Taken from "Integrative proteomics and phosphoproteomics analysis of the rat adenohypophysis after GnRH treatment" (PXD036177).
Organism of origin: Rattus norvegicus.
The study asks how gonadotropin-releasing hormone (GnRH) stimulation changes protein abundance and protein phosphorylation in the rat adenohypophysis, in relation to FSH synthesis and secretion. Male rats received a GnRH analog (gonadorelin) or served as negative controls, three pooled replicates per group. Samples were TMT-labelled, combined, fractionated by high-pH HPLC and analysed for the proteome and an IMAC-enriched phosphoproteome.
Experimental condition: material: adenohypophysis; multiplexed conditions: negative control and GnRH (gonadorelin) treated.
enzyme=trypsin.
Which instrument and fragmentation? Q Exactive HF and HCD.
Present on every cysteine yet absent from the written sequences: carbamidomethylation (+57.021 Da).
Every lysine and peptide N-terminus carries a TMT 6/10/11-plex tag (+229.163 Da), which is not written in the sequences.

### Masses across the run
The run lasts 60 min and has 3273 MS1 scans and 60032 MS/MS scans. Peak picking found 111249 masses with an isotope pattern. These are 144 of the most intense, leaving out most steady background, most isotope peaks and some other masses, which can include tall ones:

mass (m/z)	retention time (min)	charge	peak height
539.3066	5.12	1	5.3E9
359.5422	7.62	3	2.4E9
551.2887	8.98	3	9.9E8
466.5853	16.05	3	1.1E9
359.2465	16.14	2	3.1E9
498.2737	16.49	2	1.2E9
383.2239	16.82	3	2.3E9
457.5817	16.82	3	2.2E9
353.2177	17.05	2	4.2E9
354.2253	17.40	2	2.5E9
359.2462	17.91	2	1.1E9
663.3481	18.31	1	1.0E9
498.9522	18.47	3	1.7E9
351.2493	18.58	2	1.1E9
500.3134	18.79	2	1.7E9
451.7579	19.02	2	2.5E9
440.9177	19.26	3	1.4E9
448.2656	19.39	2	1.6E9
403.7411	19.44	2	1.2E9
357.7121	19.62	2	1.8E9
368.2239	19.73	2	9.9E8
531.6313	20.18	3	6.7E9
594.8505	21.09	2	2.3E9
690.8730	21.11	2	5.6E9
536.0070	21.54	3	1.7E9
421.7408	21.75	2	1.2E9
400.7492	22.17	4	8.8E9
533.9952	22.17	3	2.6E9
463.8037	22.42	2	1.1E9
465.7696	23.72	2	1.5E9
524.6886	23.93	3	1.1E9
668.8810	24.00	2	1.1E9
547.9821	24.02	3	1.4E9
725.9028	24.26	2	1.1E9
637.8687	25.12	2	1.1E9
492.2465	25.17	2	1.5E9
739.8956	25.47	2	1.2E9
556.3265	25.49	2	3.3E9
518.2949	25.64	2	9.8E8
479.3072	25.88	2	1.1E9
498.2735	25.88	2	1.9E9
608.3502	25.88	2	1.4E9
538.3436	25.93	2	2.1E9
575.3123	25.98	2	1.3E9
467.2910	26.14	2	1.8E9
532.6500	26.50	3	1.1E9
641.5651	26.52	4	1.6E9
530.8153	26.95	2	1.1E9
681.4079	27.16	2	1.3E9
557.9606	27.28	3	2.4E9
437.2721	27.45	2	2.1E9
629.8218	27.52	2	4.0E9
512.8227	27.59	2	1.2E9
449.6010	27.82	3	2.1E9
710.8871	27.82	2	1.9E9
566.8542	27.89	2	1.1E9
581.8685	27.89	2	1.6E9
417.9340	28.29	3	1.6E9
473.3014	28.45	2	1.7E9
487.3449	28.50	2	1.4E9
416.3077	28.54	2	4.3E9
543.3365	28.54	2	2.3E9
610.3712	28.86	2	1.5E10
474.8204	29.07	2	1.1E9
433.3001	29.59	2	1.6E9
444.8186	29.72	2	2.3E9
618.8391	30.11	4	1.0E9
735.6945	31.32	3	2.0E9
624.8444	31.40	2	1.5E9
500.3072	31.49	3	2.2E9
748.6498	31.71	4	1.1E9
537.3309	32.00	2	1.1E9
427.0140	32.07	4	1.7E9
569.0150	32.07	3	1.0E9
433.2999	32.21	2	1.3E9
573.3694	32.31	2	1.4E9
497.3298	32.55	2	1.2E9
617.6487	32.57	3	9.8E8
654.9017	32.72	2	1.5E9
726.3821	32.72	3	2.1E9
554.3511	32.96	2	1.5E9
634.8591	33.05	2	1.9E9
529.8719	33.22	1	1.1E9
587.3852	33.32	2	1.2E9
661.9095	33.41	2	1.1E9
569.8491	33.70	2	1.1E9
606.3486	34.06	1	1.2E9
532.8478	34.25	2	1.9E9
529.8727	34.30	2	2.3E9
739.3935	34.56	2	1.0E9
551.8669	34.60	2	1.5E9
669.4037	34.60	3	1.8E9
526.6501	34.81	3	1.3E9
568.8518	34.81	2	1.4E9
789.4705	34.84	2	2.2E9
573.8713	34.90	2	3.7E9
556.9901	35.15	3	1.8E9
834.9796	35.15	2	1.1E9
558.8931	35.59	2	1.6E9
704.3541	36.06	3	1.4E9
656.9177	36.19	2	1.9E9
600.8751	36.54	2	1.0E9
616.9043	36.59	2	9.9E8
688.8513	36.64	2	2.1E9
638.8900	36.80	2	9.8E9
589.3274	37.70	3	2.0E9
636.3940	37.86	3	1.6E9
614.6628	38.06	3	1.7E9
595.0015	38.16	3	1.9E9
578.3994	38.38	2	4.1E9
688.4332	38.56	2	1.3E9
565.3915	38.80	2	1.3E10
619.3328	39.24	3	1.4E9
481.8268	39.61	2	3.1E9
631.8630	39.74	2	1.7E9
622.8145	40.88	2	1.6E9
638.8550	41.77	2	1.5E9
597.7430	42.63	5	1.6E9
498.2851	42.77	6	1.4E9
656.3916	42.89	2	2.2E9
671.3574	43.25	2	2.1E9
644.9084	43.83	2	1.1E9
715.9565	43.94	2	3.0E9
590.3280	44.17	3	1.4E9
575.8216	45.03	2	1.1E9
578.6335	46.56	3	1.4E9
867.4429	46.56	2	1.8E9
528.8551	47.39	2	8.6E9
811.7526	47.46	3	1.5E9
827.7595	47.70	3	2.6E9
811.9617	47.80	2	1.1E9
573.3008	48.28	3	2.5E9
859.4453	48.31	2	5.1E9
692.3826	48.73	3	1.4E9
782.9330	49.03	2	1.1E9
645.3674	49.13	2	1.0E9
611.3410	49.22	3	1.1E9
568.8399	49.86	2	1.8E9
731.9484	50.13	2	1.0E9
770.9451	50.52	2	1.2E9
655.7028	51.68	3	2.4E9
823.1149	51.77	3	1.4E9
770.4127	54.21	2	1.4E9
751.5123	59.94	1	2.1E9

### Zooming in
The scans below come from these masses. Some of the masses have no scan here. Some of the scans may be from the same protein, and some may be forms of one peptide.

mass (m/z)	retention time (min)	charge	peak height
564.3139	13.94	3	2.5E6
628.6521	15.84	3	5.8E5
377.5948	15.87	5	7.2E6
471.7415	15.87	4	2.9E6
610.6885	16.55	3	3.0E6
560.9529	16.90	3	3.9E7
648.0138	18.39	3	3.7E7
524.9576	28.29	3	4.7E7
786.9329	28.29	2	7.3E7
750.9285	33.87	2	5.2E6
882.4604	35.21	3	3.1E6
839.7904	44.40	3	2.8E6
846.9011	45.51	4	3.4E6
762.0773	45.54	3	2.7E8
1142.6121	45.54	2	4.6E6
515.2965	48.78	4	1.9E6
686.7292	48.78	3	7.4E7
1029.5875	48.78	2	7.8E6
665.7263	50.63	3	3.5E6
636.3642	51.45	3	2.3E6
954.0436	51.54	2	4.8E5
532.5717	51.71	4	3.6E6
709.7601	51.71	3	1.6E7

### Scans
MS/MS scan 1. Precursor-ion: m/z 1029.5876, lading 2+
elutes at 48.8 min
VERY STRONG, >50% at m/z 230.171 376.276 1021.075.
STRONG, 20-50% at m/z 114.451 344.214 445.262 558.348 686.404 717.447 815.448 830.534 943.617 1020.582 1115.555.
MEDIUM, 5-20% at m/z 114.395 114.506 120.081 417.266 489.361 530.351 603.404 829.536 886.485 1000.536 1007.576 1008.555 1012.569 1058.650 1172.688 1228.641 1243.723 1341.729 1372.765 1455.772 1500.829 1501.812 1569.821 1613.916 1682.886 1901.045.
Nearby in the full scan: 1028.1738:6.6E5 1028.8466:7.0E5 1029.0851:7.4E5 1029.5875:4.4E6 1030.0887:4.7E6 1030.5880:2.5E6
Matches:
* NTLQEANDILNNLK [very high, 99%]
From: Laminin subunit gamma-1 (Lamc1, F1MAA7)
Assigned peaks: 376.276 y1, 489.361 y2, 603.404 y3, 717.447 y4, 830.534 y5, 943.617 y6, 1058.650 y7, 1172.688 y8, 1243.723 y9, 1372.765 y10, 1500.829 y11, 1613.916 y12, 344.214 b1, 445.262 b2, 558.348 b3, 686.404 b4, 815.448 b5, 886.485 b6, 1000.536 b7, 1115.555 b8, 1228.641 b9, 1341.729 b10, 1455.772 b11, 1569.821 b12, 1682.886 b13, 417.266 a2, 530.351 a3, 1020.582 precursor-H2O²⁺, 1021.075 precursor-NH3²⁺, 230.171 whole tag

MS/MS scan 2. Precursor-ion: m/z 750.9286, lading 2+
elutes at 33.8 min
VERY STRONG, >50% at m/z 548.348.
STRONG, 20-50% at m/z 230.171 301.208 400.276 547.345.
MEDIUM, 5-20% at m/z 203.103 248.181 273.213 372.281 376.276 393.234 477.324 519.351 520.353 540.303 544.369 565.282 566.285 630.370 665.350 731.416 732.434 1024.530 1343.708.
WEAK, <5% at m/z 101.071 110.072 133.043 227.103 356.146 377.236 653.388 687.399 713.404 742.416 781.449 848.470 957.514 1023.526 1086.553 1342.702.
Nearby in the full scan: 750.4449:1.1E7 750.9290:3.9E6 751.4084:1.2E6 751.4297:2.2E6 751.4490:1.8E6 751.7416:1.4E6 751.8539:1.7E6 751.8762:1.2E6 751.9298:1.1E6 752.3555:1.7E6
Matches:
* YFIQQDTK [moderate, 80%]
From: Annexin A2 (Anxa2, Q07936), if the peptide is right
Assigned peaks: 376.276 y1, 477.324 y2, 848.470 y5, 393.234 b1, 540.303 b2, 653.388 b3, 781.449 b4, 1024.530 b6, 742.416 precursor-NH3²⁺, 101.071 imm Q, 230.171 whole tag

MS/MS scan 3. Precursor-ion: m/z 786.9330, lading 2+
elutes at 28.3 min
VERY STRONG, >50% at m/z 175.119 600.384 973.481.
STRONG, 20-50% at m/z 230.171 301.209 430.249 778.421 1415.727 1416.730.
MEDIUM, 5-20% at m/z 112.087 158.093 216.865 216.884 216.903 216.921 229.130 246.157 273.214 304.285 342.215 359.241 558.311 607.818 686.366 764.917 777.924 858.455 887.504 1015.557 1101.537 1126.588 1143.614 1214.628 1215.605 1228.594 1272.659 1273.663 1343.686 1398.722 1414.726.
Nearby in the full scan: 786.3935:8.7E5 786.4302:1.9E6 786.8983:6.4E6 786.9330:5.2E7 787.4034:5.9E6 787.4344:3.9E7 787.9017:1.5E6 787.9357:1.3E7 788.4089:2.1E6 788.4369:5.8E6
Matches:
* AEQQTADQLLAR [very high, 99%]
From: Laminin subunit gamma-1 (Lamc1, F1MAA7)
Assigned peaks: 175.119 y1, 246.157 y2, 359.241 y3, 600.384 y5, 887.504 y8, 1015.557 y9, 1143.614 y10, 1272.659 y11, 301.209 b1, 430.249 b2, 558.311 b3, 686.366 b4, 858.455 b6, 973.481 b7, 1101.537 b8, 1214.628 b9, 158.093 y1-NH3, 229.130 y2-NH3, 342.215 y3-NH3, 1126.588 y10-NH3, 273.214 a1, 777.924 precursor-H2O²⁺, 778.421 precursor-NH3²⁺, 112.087 imm R-NH3, 230.171 whole tag, 1273.663 y11 iso1

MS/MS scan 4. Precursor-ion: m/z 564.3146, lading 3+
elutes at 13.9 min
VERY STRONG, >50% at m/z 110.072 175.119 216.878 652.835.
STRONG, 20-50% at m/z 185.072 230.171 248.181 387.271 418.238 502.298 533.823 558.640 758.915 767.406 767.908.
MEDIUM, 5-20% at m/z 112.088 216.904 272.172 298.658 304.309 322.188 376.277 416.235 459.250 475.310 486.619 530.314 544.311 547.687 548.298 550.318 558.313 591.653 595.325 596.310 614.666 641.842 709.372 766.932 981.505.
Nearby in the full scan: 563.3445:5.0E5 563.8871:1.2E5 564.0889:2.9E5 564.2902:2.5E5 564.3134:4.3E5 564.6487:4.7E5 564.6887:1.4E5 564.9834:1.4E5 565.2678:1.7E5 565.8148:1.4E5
Matches:
* HKQEADDIVR and a sodium ion in place of a proton (+21.982 Da), position not fixed by the fragments [very low, 35%]
From: Laminin subunit gamma-1 (Lamc1, F1MAA7), if the peptide is right
Assigned peaks: 175.119 y1, 387.271 y3, 502.298 y4, 595.325 b6²⁺, 652.835 b7²⁺, 709.372 b8²⁺, 758.915 b9²⁺, 558.313 precursor-H2O³⁺, 558.640 precursor-NH3³⁺, 110.072 imm H, 112.088 imm R-NH3, 230.171 whole tag

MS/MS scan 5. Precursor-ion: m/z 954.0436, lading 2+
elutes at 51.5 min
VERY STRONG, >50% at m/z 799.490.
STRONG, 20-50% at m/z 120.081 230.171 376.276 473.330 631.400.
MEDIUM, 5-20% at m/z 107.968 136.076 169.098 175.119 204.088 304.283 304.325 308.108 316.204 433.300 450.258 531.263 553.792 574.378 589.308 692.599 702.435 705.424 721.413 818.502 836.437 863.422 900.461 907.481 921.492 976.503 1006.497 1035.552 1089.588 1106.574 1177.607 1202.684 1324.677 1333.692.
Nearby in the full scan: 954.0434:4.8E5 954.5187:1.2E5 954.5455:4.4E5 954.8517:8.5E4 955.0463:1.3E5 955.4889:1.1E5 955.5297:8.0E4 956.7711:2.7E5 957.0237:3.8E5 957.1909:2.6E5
Matches:
* ADDGFQLLLMTPK [very high, 99%]
From: Nucleolar protein 6 (Nol6, A0A0G2QC27)
Assigned peaks: 376.276 y1, 473.330 y2, 574.378 y3, 705.424 y4, 818.502 y5, 531.263 b3, 863.422 b6, 976.503 b7, 1089.588 b8, 1202.684 b9, 1333.692 b10, 120.081 imm F, 230.171 whole tag

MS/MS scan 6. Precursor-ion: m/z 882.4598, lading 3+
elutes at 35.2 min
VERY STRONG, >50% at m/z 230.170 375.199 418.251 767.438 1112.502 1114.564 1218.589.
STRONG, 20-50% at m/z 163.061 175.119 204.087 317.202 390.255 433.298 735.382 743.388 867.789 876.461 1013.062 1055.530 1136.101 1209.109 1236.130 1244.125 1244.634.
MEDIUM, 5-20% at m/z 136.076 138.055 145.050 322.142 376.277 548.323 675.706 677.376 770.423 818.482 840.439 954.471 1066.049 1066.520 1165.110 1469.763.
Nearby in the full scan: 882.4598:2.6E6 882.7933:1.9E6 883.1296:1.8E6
Matches:
* STPPSAYGSVKPYTNFDAER [high, 90%]
From: Annexin A2 (Anxa2, Q07936)
Assigned peaks: 175.119 y1, 375.199 y3, 1112.502 y9, 1469.763 y10, 735.382 y10²⁺, 1114.564 y18²⁺, 317.202 b1, 418.251 b2, 770.423 b6, 767.438 b11²⁺, 1236.130 b19²⁺, 390.255 a2, 876.461 precursor-H2O³⁺, 322.142 int(SAY), 136.076 imm Y, 230.170 whole tag

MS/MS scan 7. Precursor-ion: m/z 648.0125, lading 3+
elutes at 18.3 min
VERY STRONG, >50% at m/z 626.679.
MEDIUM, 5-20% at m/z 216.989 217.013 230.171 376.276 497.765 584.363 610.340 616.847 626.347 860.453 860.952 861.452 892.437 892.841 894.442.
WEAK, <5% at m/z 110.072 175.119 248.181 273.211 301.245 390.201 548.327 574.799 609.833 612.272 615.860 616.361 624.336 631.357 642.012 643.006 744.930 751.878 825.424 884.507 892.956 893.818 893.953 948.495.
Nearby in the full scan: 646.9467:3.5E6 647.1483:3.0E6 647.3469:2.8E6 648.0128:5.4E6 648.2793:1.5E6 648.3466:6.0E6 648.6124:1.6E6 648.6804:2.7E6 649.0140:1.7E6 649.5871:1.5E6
Matches:
* CSCKPGVM(ox)GDK [high, 90%]
From: Laminin subunit gamma-1 (Lamc1, F1MAA7)
Assigned peaks: 376.276 y1, 548.327 y3, 948.495 y7, 390.201 b1, 497.765 b4²⁺, 574.799 b6²⁺, 624.336 b7²⁺, 884.507 y7-CH4SO, 626.679 precursor-CH4SO³⁺, 642.012 precursor-H2O³⁺, 230.171 whole tag

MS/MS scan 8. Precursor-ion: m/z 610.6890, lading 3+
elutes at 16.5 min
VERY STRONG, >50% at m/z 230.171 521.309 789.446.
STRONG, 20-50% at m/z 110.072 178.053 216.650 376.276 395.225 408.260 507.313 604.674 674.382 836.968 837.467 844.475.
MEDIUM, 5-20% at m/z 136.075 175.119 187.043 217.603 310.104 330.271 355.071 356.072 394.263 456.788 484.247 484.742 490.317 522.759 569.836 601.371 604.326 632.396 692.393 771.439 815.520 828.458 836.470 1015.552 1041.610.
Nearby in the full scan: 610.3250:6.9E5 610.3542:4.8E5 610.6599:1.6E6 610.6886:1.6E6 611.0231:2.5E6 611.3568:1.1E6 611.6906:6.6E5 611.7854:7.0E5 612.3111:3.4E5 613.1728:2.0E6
Matches:
* KNNPEPW(ox)NK [high, 90%]
From: Cytochrome c oxidase subunit NDUFA4 (Ndufa4, A6IDY9)
Assigned peaks: 376.276 y1, 490.317 y2, 692.393 y3, 789.446 y4, 395.225 y4²⁺, 1015.552 y6, 815.520 b3, 408.260 b3²⁺, 456.788 b4²⁺, 1041.610 b5, 521.309 b5²⁺, 569.836 b6²⁺, 674.382 y3-H2O, 771.439 y4-H2O, 230.171 whole tag

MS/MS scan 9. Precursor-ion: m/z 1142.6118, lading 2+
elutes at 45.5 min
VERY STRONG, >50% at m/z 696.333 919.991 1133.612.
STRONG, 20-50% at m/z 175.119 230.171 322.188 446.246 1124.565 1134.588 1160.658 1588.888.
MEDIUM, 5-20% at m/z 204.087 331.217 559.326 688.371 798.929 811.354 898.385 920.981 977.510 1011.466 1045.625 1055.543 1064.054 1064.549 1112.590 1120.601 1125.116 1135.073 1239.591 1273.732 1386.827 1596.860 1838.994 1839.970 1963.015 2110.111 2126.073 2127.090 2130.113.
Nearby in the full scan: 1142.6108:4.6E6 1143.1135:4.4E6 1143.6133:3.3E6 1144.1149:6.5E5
Matches:
* TDLEKDIISDTSGEFR [very high, 99%]
From: Annexin A2 (Anxa2, Q07936)
Assigned peaks: 175.119 y1, 322.188 y2, 696.333 y6, 811.354 y7, 898.385 y8, 1011.466 y9, 1124.565 y10, 1239.591 y11, 1596.860 y12, 798.929 y12²⁺, 1838.994 y14, 919.991 y14²⁺, 977.510 y15²⁺, 331.217 b1, 446.246 b2, 559.326 b3, 688.371 b4, 1045.625 b5, 1160.658 b6, 1273.732 b7, 1386.827 b8, 1588.888 b10, 1963.015 b14, 2110.111 b15, 1055.543 b15²⁺, 1133.612 precursor-H2O²⁺, 230.171 whole tag

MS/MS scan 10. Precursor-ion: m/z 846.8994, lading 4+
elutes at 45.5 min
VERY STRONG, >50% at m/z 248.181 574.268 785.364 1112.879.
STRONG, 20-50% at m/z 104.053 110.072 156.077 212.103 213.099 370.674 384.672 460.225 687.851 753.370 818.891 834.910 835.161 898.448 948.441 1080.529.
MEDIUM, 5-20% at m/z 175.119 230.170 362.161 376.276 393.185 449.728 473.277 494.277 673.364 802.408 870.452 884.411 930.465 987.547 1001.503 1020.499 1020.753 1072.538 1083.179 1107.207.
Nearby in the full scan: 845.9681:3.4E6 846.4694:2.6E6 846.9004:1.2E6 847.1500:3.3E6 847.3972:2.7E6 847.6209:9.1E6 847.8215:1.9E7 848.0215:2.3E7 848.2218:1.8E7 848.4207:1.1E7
Matches:
* KQDDADQDMMMAGMASQAAQEAELNAR [high, 90%]
From: Laminin subunit gamma-1 (Lamc1, F1MAA7)
Assigned peaks: 175.119 y1, 673.364 y6, 802.408 y7, 930.465 y8, 1001.503 y9, 1072.538 y10, 687.851 b8²⁺, 753.370 b9²⁺, 818.891 b10²⁺, 884.411 b11²⁺, 948.441 b13²⁺, 104.053 imm M, 230.170 whole tag

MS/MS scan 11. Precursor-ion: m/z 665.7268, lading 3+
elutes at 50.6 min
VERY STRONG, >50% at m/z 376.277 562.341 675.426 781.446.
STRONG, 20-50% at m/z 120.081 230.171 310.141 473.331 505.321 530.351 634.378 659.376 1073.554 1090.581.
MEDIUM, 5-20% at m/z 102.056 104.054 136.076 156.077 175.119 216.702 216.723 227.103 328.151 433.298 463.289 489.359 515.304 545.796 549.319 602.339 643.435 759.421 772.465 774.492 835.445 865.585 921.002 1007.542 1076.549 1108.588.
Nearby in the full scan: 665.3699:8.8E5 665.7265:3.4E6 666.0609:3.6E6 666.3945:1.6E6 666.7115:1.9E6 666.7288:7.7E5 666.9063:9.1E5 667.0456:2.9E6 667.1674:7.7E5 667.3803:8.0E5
Matches:
* QYLFPETLVIGEK [very high, 99%]
From: Alpha-1,6-mannosyl-glycoprotein 2-beta-N-acetylglucosaminyltransferase (Mgat2, Q09326)
Assigned peaks: 376.277 y1, 505.321 y2, 562.341 y3, 675.426 y4, 774.492 y5, 634.378 b3, 781.446 b4, 1007.542 b6, 1108.588 b7, 1090.581 b7-H2O, 227.103 int(PE), 310.141 int(PET-H2O), 328.151 int(PET), 102.056 imm E, 120.081 imm F, 136.076 imm Y, 230.171 whole tag

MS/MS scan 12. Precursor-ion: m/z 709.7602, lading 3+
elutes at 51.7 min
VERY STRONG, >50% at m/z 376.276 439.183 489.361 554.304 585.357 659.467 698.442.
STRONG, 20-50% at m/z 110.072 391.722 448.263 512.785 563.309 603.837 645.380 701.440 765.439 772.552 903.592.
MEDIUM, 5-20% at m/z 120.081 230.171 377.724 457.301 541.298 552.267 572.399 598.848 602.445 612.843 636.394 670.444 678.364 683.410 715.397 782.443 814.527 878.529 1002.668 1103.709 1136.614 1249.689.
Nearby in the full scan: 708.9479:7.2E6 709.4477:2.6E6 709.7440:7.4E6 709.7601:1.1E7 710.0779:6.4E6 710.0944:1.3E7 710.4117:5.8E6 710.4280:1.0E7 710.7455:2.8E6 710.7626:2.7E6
Matches:
* SALSGHLETVMLGLLK [very high, 99%]
From: Annexin A2 (Anxa2, Q07936)
Assigned peaks: 376.276 y1, 489.361 y2, 602.445 y3, 659.467 y4, 772.552 y5, 903.592 y6, 1002.668 y7, 1103.709 y8, 645.380 b5, 782.443 b6, 391.722 b6²⁺, 448.263 b7²⁺, 512.785 b8²⁺, 563.309 b9²⁺, 612.843 b10²⁺, 678.364 b11²⁺, 554.304 b9-H2O²⁺, 603.837 b10-H2O²⁺, 110.072 imm H, 230.171 whole tag
Further peaks fit a co-eluting peptide: NLQIPPEDLIEM(ox)LK (3+), giving 457.301 b2, 585.357 b3, 636.394 y3, 698.442 b4, 765.439 y4, 878.529 y5, 1136.614 b8

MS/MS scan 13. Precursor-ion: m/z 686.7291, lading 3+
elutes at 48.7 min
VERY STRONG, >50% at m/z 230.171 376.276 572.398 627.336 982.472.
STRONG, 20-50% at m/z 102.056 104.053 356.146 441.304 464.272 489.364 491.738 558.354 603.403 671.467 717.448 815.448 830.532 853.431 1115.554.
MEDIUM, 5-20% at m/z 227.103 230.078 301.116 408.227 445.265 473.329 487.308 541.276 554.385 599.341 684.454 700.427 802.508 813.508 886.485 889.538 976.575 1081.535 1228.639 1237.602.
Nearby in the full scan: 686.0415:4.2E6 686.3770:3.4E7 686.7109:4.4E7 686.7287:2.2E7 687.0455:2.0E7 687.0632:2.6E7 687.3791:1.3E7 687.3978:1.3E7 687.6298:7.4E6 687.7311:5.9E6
The same neutral mass as scan 1, at another charge and at about the same time. Recurring here: that scan's b6, b8, b9, y1, y2, y3, y4 and y5.
Matches:
* NTLQEANDILNNLK [very high, 99%]
From: Laminin subunit gamma-1 (Lamc1, F1MAA7)
Assigned peaks: 376.276 y1, 489.364 y2, 603.403 y3, 717.448 y4, 830.532 y5, 445.265 b2, 815.448 b5, 886.485 b6, 1115.554 b8, 1228.639 b9, 700.427 y4-NH3, 813.508 y5-NH3, 301.116 int(AND), 102.056 imm E, 230.171 whole tag

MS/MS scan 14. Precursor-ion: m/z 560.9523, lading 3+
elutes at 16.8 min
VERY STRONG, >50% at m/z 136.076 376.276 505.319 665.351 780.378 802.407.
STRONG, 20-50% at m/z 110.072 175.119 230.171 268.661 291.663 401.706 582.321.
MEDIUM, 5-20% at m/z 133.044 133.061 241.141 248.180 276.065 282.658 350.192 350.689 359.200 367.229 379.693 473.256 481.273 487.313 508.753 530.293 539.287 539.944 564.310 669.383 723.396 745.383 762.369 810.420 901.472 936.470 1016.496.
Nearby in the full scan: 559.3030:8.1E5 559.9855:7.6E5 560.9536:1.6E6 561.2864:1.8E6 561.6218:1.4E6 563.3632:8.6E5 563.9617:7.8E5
Matches:
* HNTYGVDCEK [very high, 99%]
From: Laminin subunit gamma-1 (Lamc1, F1MAA7)
Assigned peaks: 376.276 y1, 505.319 y2, 665.351 y3, 780.378 y4, 936.470 y6, 367.229 b1, 481.273 b2, 241.141 b2²⁺, 582.321 b3, 291.663 b3²⁺, 745.383 b4, 802.407 b5, 401.706 b5²⁺, 901.472 b6, 1016.496 b7, 508.753 b7²⁺, 487.313 y2-H2O, 762.369 y4-H2O, 564.310 b3-H2O, 282.658 b3-H2O²⁺, 276.065 int(DC), 110.072 imm H, 133.044 imm C(cam), 136.076 imm Y, 230.171 whole tag

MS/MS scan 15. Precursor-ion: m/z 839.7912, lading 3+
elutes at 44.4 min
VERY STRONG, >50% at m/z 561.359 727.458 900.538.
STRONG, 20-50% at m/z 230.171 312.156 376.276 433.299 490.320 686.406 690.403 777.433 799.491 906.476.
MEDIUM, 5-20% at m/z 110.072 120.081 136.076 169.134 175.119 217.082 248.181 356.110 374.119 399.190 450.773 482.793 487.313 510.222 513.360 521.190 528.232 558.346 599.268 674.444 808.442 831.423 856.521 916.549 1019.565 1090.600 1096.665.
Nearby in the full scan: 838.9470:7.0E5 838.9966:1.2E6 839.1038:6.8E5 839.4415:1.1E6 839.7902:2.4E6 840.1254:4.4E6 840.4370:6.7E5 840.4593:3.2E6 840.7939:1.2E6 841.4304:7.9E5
Matches:
* ASVAQLTPVDSEALESEANK [very high, 99%]
From: Laminin subunit gamma-1 (Lamc1, F1MAA7)
Assigned peaks: 376.276 y1, 490.320 y2, 561.359 y3, 690.403 y4, 777.433 y5, 906.476 y6, 1019.565 y7, 1090.600 y8, 487.313 b3, 558.346 b4, 686.406 b5, 799.491 b6, 900.538 b7, 1096.665 b9, 217.082 int(SE), 312.156 int(PVD), 399.190 int(PVDS), 528.232 int(PVDSE), 599.268 int(PVDSEA), 230.171 whole tag

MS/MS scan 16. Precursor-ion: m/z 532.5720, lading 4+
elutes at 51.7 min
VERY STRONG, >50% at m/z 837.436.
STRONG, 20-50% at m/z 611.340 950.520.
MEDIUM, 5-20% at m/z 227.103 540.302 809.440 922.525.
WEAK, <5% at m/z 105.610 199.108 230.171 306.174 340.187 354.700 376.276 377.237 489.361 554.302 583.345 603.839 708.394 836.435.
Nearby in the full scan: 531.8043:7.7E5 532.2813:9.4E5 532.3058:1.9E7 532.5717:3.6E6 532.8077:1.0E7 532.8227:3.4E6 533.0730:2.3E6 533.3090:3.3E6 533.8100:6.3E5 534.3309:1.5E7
Matches:
* SALSGHLETVMLGLLK [low, 60%]
From: Annexin A2 (Anxa2, Q07936), if the peptide is right
Assigned peaks: 376.276 y1, 489.361 y2, 554.302 b9-H2O²⁺, 603.839 b10-H2O²⁺, 230.171 whole tag

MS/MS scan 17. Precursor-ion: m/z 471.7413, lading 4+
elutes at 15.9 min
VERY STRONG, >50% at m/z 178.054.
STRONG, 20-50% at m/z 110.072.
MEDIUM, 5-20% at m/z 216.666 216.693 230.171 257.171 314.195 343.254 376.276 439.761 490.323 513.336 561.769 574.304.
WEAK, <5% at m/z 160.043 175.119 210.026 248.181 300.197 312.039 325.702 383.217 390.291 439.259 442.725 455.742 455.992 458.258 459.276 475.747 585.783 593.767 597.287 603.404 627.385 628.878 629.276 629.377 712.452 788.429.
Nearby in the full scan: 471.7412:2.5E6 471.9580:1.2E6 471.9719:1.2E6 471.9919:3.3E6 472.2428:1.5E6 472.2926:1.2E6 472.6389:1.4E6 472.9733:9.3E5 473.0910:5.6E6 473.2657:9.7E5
Matches:
* IFHAGDCGM(ox)HHK [very high, 99%]
From: Alpha-1,6-mannosyl-glycoprotein 2-beta-N-acetylglucosaminyltransferase (Mgat2, Q09326)
Assigned peaks: 376.276 y1, 513.336 y2, 257.171 y2²⁺, 325.702 y3²⁺, 593.767 y8²⁺, 343.254 b1, 490.323 b2, 627.385 b3, 314.195 b3²⁺, 561.769 y8-CH4SO²⁺, 455.742 precursor-CH4SO⁴⁺, 110.072 imm H, 230.171 whole tag, 455.992 precursor-CH4SO⁴⁺ iso1

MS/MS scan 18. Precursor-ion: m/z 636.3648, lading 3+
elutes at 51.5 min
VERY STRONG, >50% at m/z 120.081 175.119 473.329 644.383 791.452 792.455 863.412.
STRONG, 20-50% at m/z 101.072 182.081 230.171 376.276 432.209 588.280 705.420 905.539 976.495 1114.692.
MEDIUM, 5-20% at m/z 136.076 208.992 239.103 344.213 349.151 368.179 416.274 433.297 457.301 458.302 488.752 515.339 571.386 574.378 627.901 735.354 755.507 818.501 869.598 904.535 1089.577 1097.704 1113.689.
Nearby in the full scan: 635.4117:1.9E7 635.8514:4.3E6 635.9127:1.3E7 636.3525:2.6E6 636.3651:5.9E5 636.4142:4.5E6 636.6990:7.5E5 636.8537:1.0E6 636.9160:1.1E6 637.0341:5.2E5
Same neutral mass as scan 5, at another charge and at about the same time. Shared peaks include that scan's b6, b7, b8, y1, y2, y3, y4 and y5.
Matches:
* ADDGFQLLLMTPK [very high, 99%]
From: Nucleolar protein 6 (Nol6, A0A0G2QC27)
Assigned peaks: 376.276 y1, 473.329 y2, 574.378 y3, 705.420 y4, 818.501 y5, 588.280 b4, 735.354 b5, 863.412 b6, 976.495 b7, 1089.577 b8, 101.072 imm Q, 120.081 imm F, 230.171 whole tag

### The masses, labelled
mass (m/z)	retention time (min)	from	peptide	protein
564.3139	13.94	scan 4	HKQEADDIVR + a sodium ion in place of a proton (+21.982 Da) (site open) (only a guess)	Lamc1, if the peptide is right
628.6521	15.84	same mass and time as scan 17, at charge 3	IFHAGDCGM(ox)HHK	Mgat2
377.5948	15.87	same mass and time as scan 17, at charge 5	IFHAGDCGM(ox)HHK	Mgat2
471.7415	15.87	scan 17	IFHAGDCGM(ox)HHK	Mgat2
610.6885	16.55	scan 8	KNNPEPW(ox)NK	Ndufa4
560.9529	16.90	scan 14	HNTYGVDCEK	Lamc1
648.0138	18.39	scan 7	CSCKPGVM(ox)GDK	Lamc1
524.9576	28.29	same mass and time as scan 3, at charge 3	AEQQTADQLLAR	Lamc1
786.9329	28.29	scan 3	AEQQTADQLLAR	Lamc1
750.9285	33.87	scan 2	YFIQQDTK (uncertain)	Anxa2, if the peptide is right
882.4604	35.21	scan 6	STPPSAYGSVKPYTNFDAER	Anxa2
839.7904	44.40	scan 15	ASVAQLTPVDSEALESEANK	Lamc1
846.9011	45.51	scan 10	KQDDADQDMMMAGMASQAAQEAELNAR	Lamc1
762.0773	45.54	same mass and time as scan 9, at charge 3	TDLEKDIISDTSGEFR	Anxa2
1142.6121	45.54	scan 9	TDLEKDIISDTSGEFR	Anxa2
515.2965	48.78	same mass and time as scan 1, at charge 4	NTLQEANDILNNLK	Lamc1
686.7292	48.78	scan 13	NTLQEANDILNNLK	Lamc1
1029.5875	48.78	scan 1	NTLQEANDILNNLK	Lamc1
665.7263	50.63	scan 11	QYLFPETLVIGEK	Mgat2
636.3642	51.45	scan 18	ADDGFQLLLMTPK	Nol6
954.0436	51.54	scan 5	ADDGFQLLLMTPK	Nol6
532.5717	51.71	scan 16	SALSGHLETVMLGLLK (uncertain)	Anxa2, if the peptide is right
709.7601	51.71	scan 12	SALSGHLETVMLGLLK	Anxa2

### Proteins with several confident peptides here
- Scans 1, 3, 7, 10, 13, 14 and 15: 6 peptides of Laminin subunit gamma-1 (Lamc1, F1MAA7). These scans cover residues 307-316, 414-424, 1267-1286, 1328-1339, 1356-1369 and 1476-1502 of its 1607 residues. Scan 4 may belong here too.
- Scans 6, 9 and 12: 3 peptides of Annexin A2 (Anxa2, Q07936). These scans cover residues 18-37, 89-104 and 153-168 of its 339 residues. Scans 2 and 16 may belong here too.
- Scans 11 and 17: 2 peptides of Alpha-1,6-mannosyl-glycoprotein 2-beta-N-acetylglucosaminyltransferase (Mgat2, Q09326). These scans cover residues 367-378 and 399-411 of its 442 residues.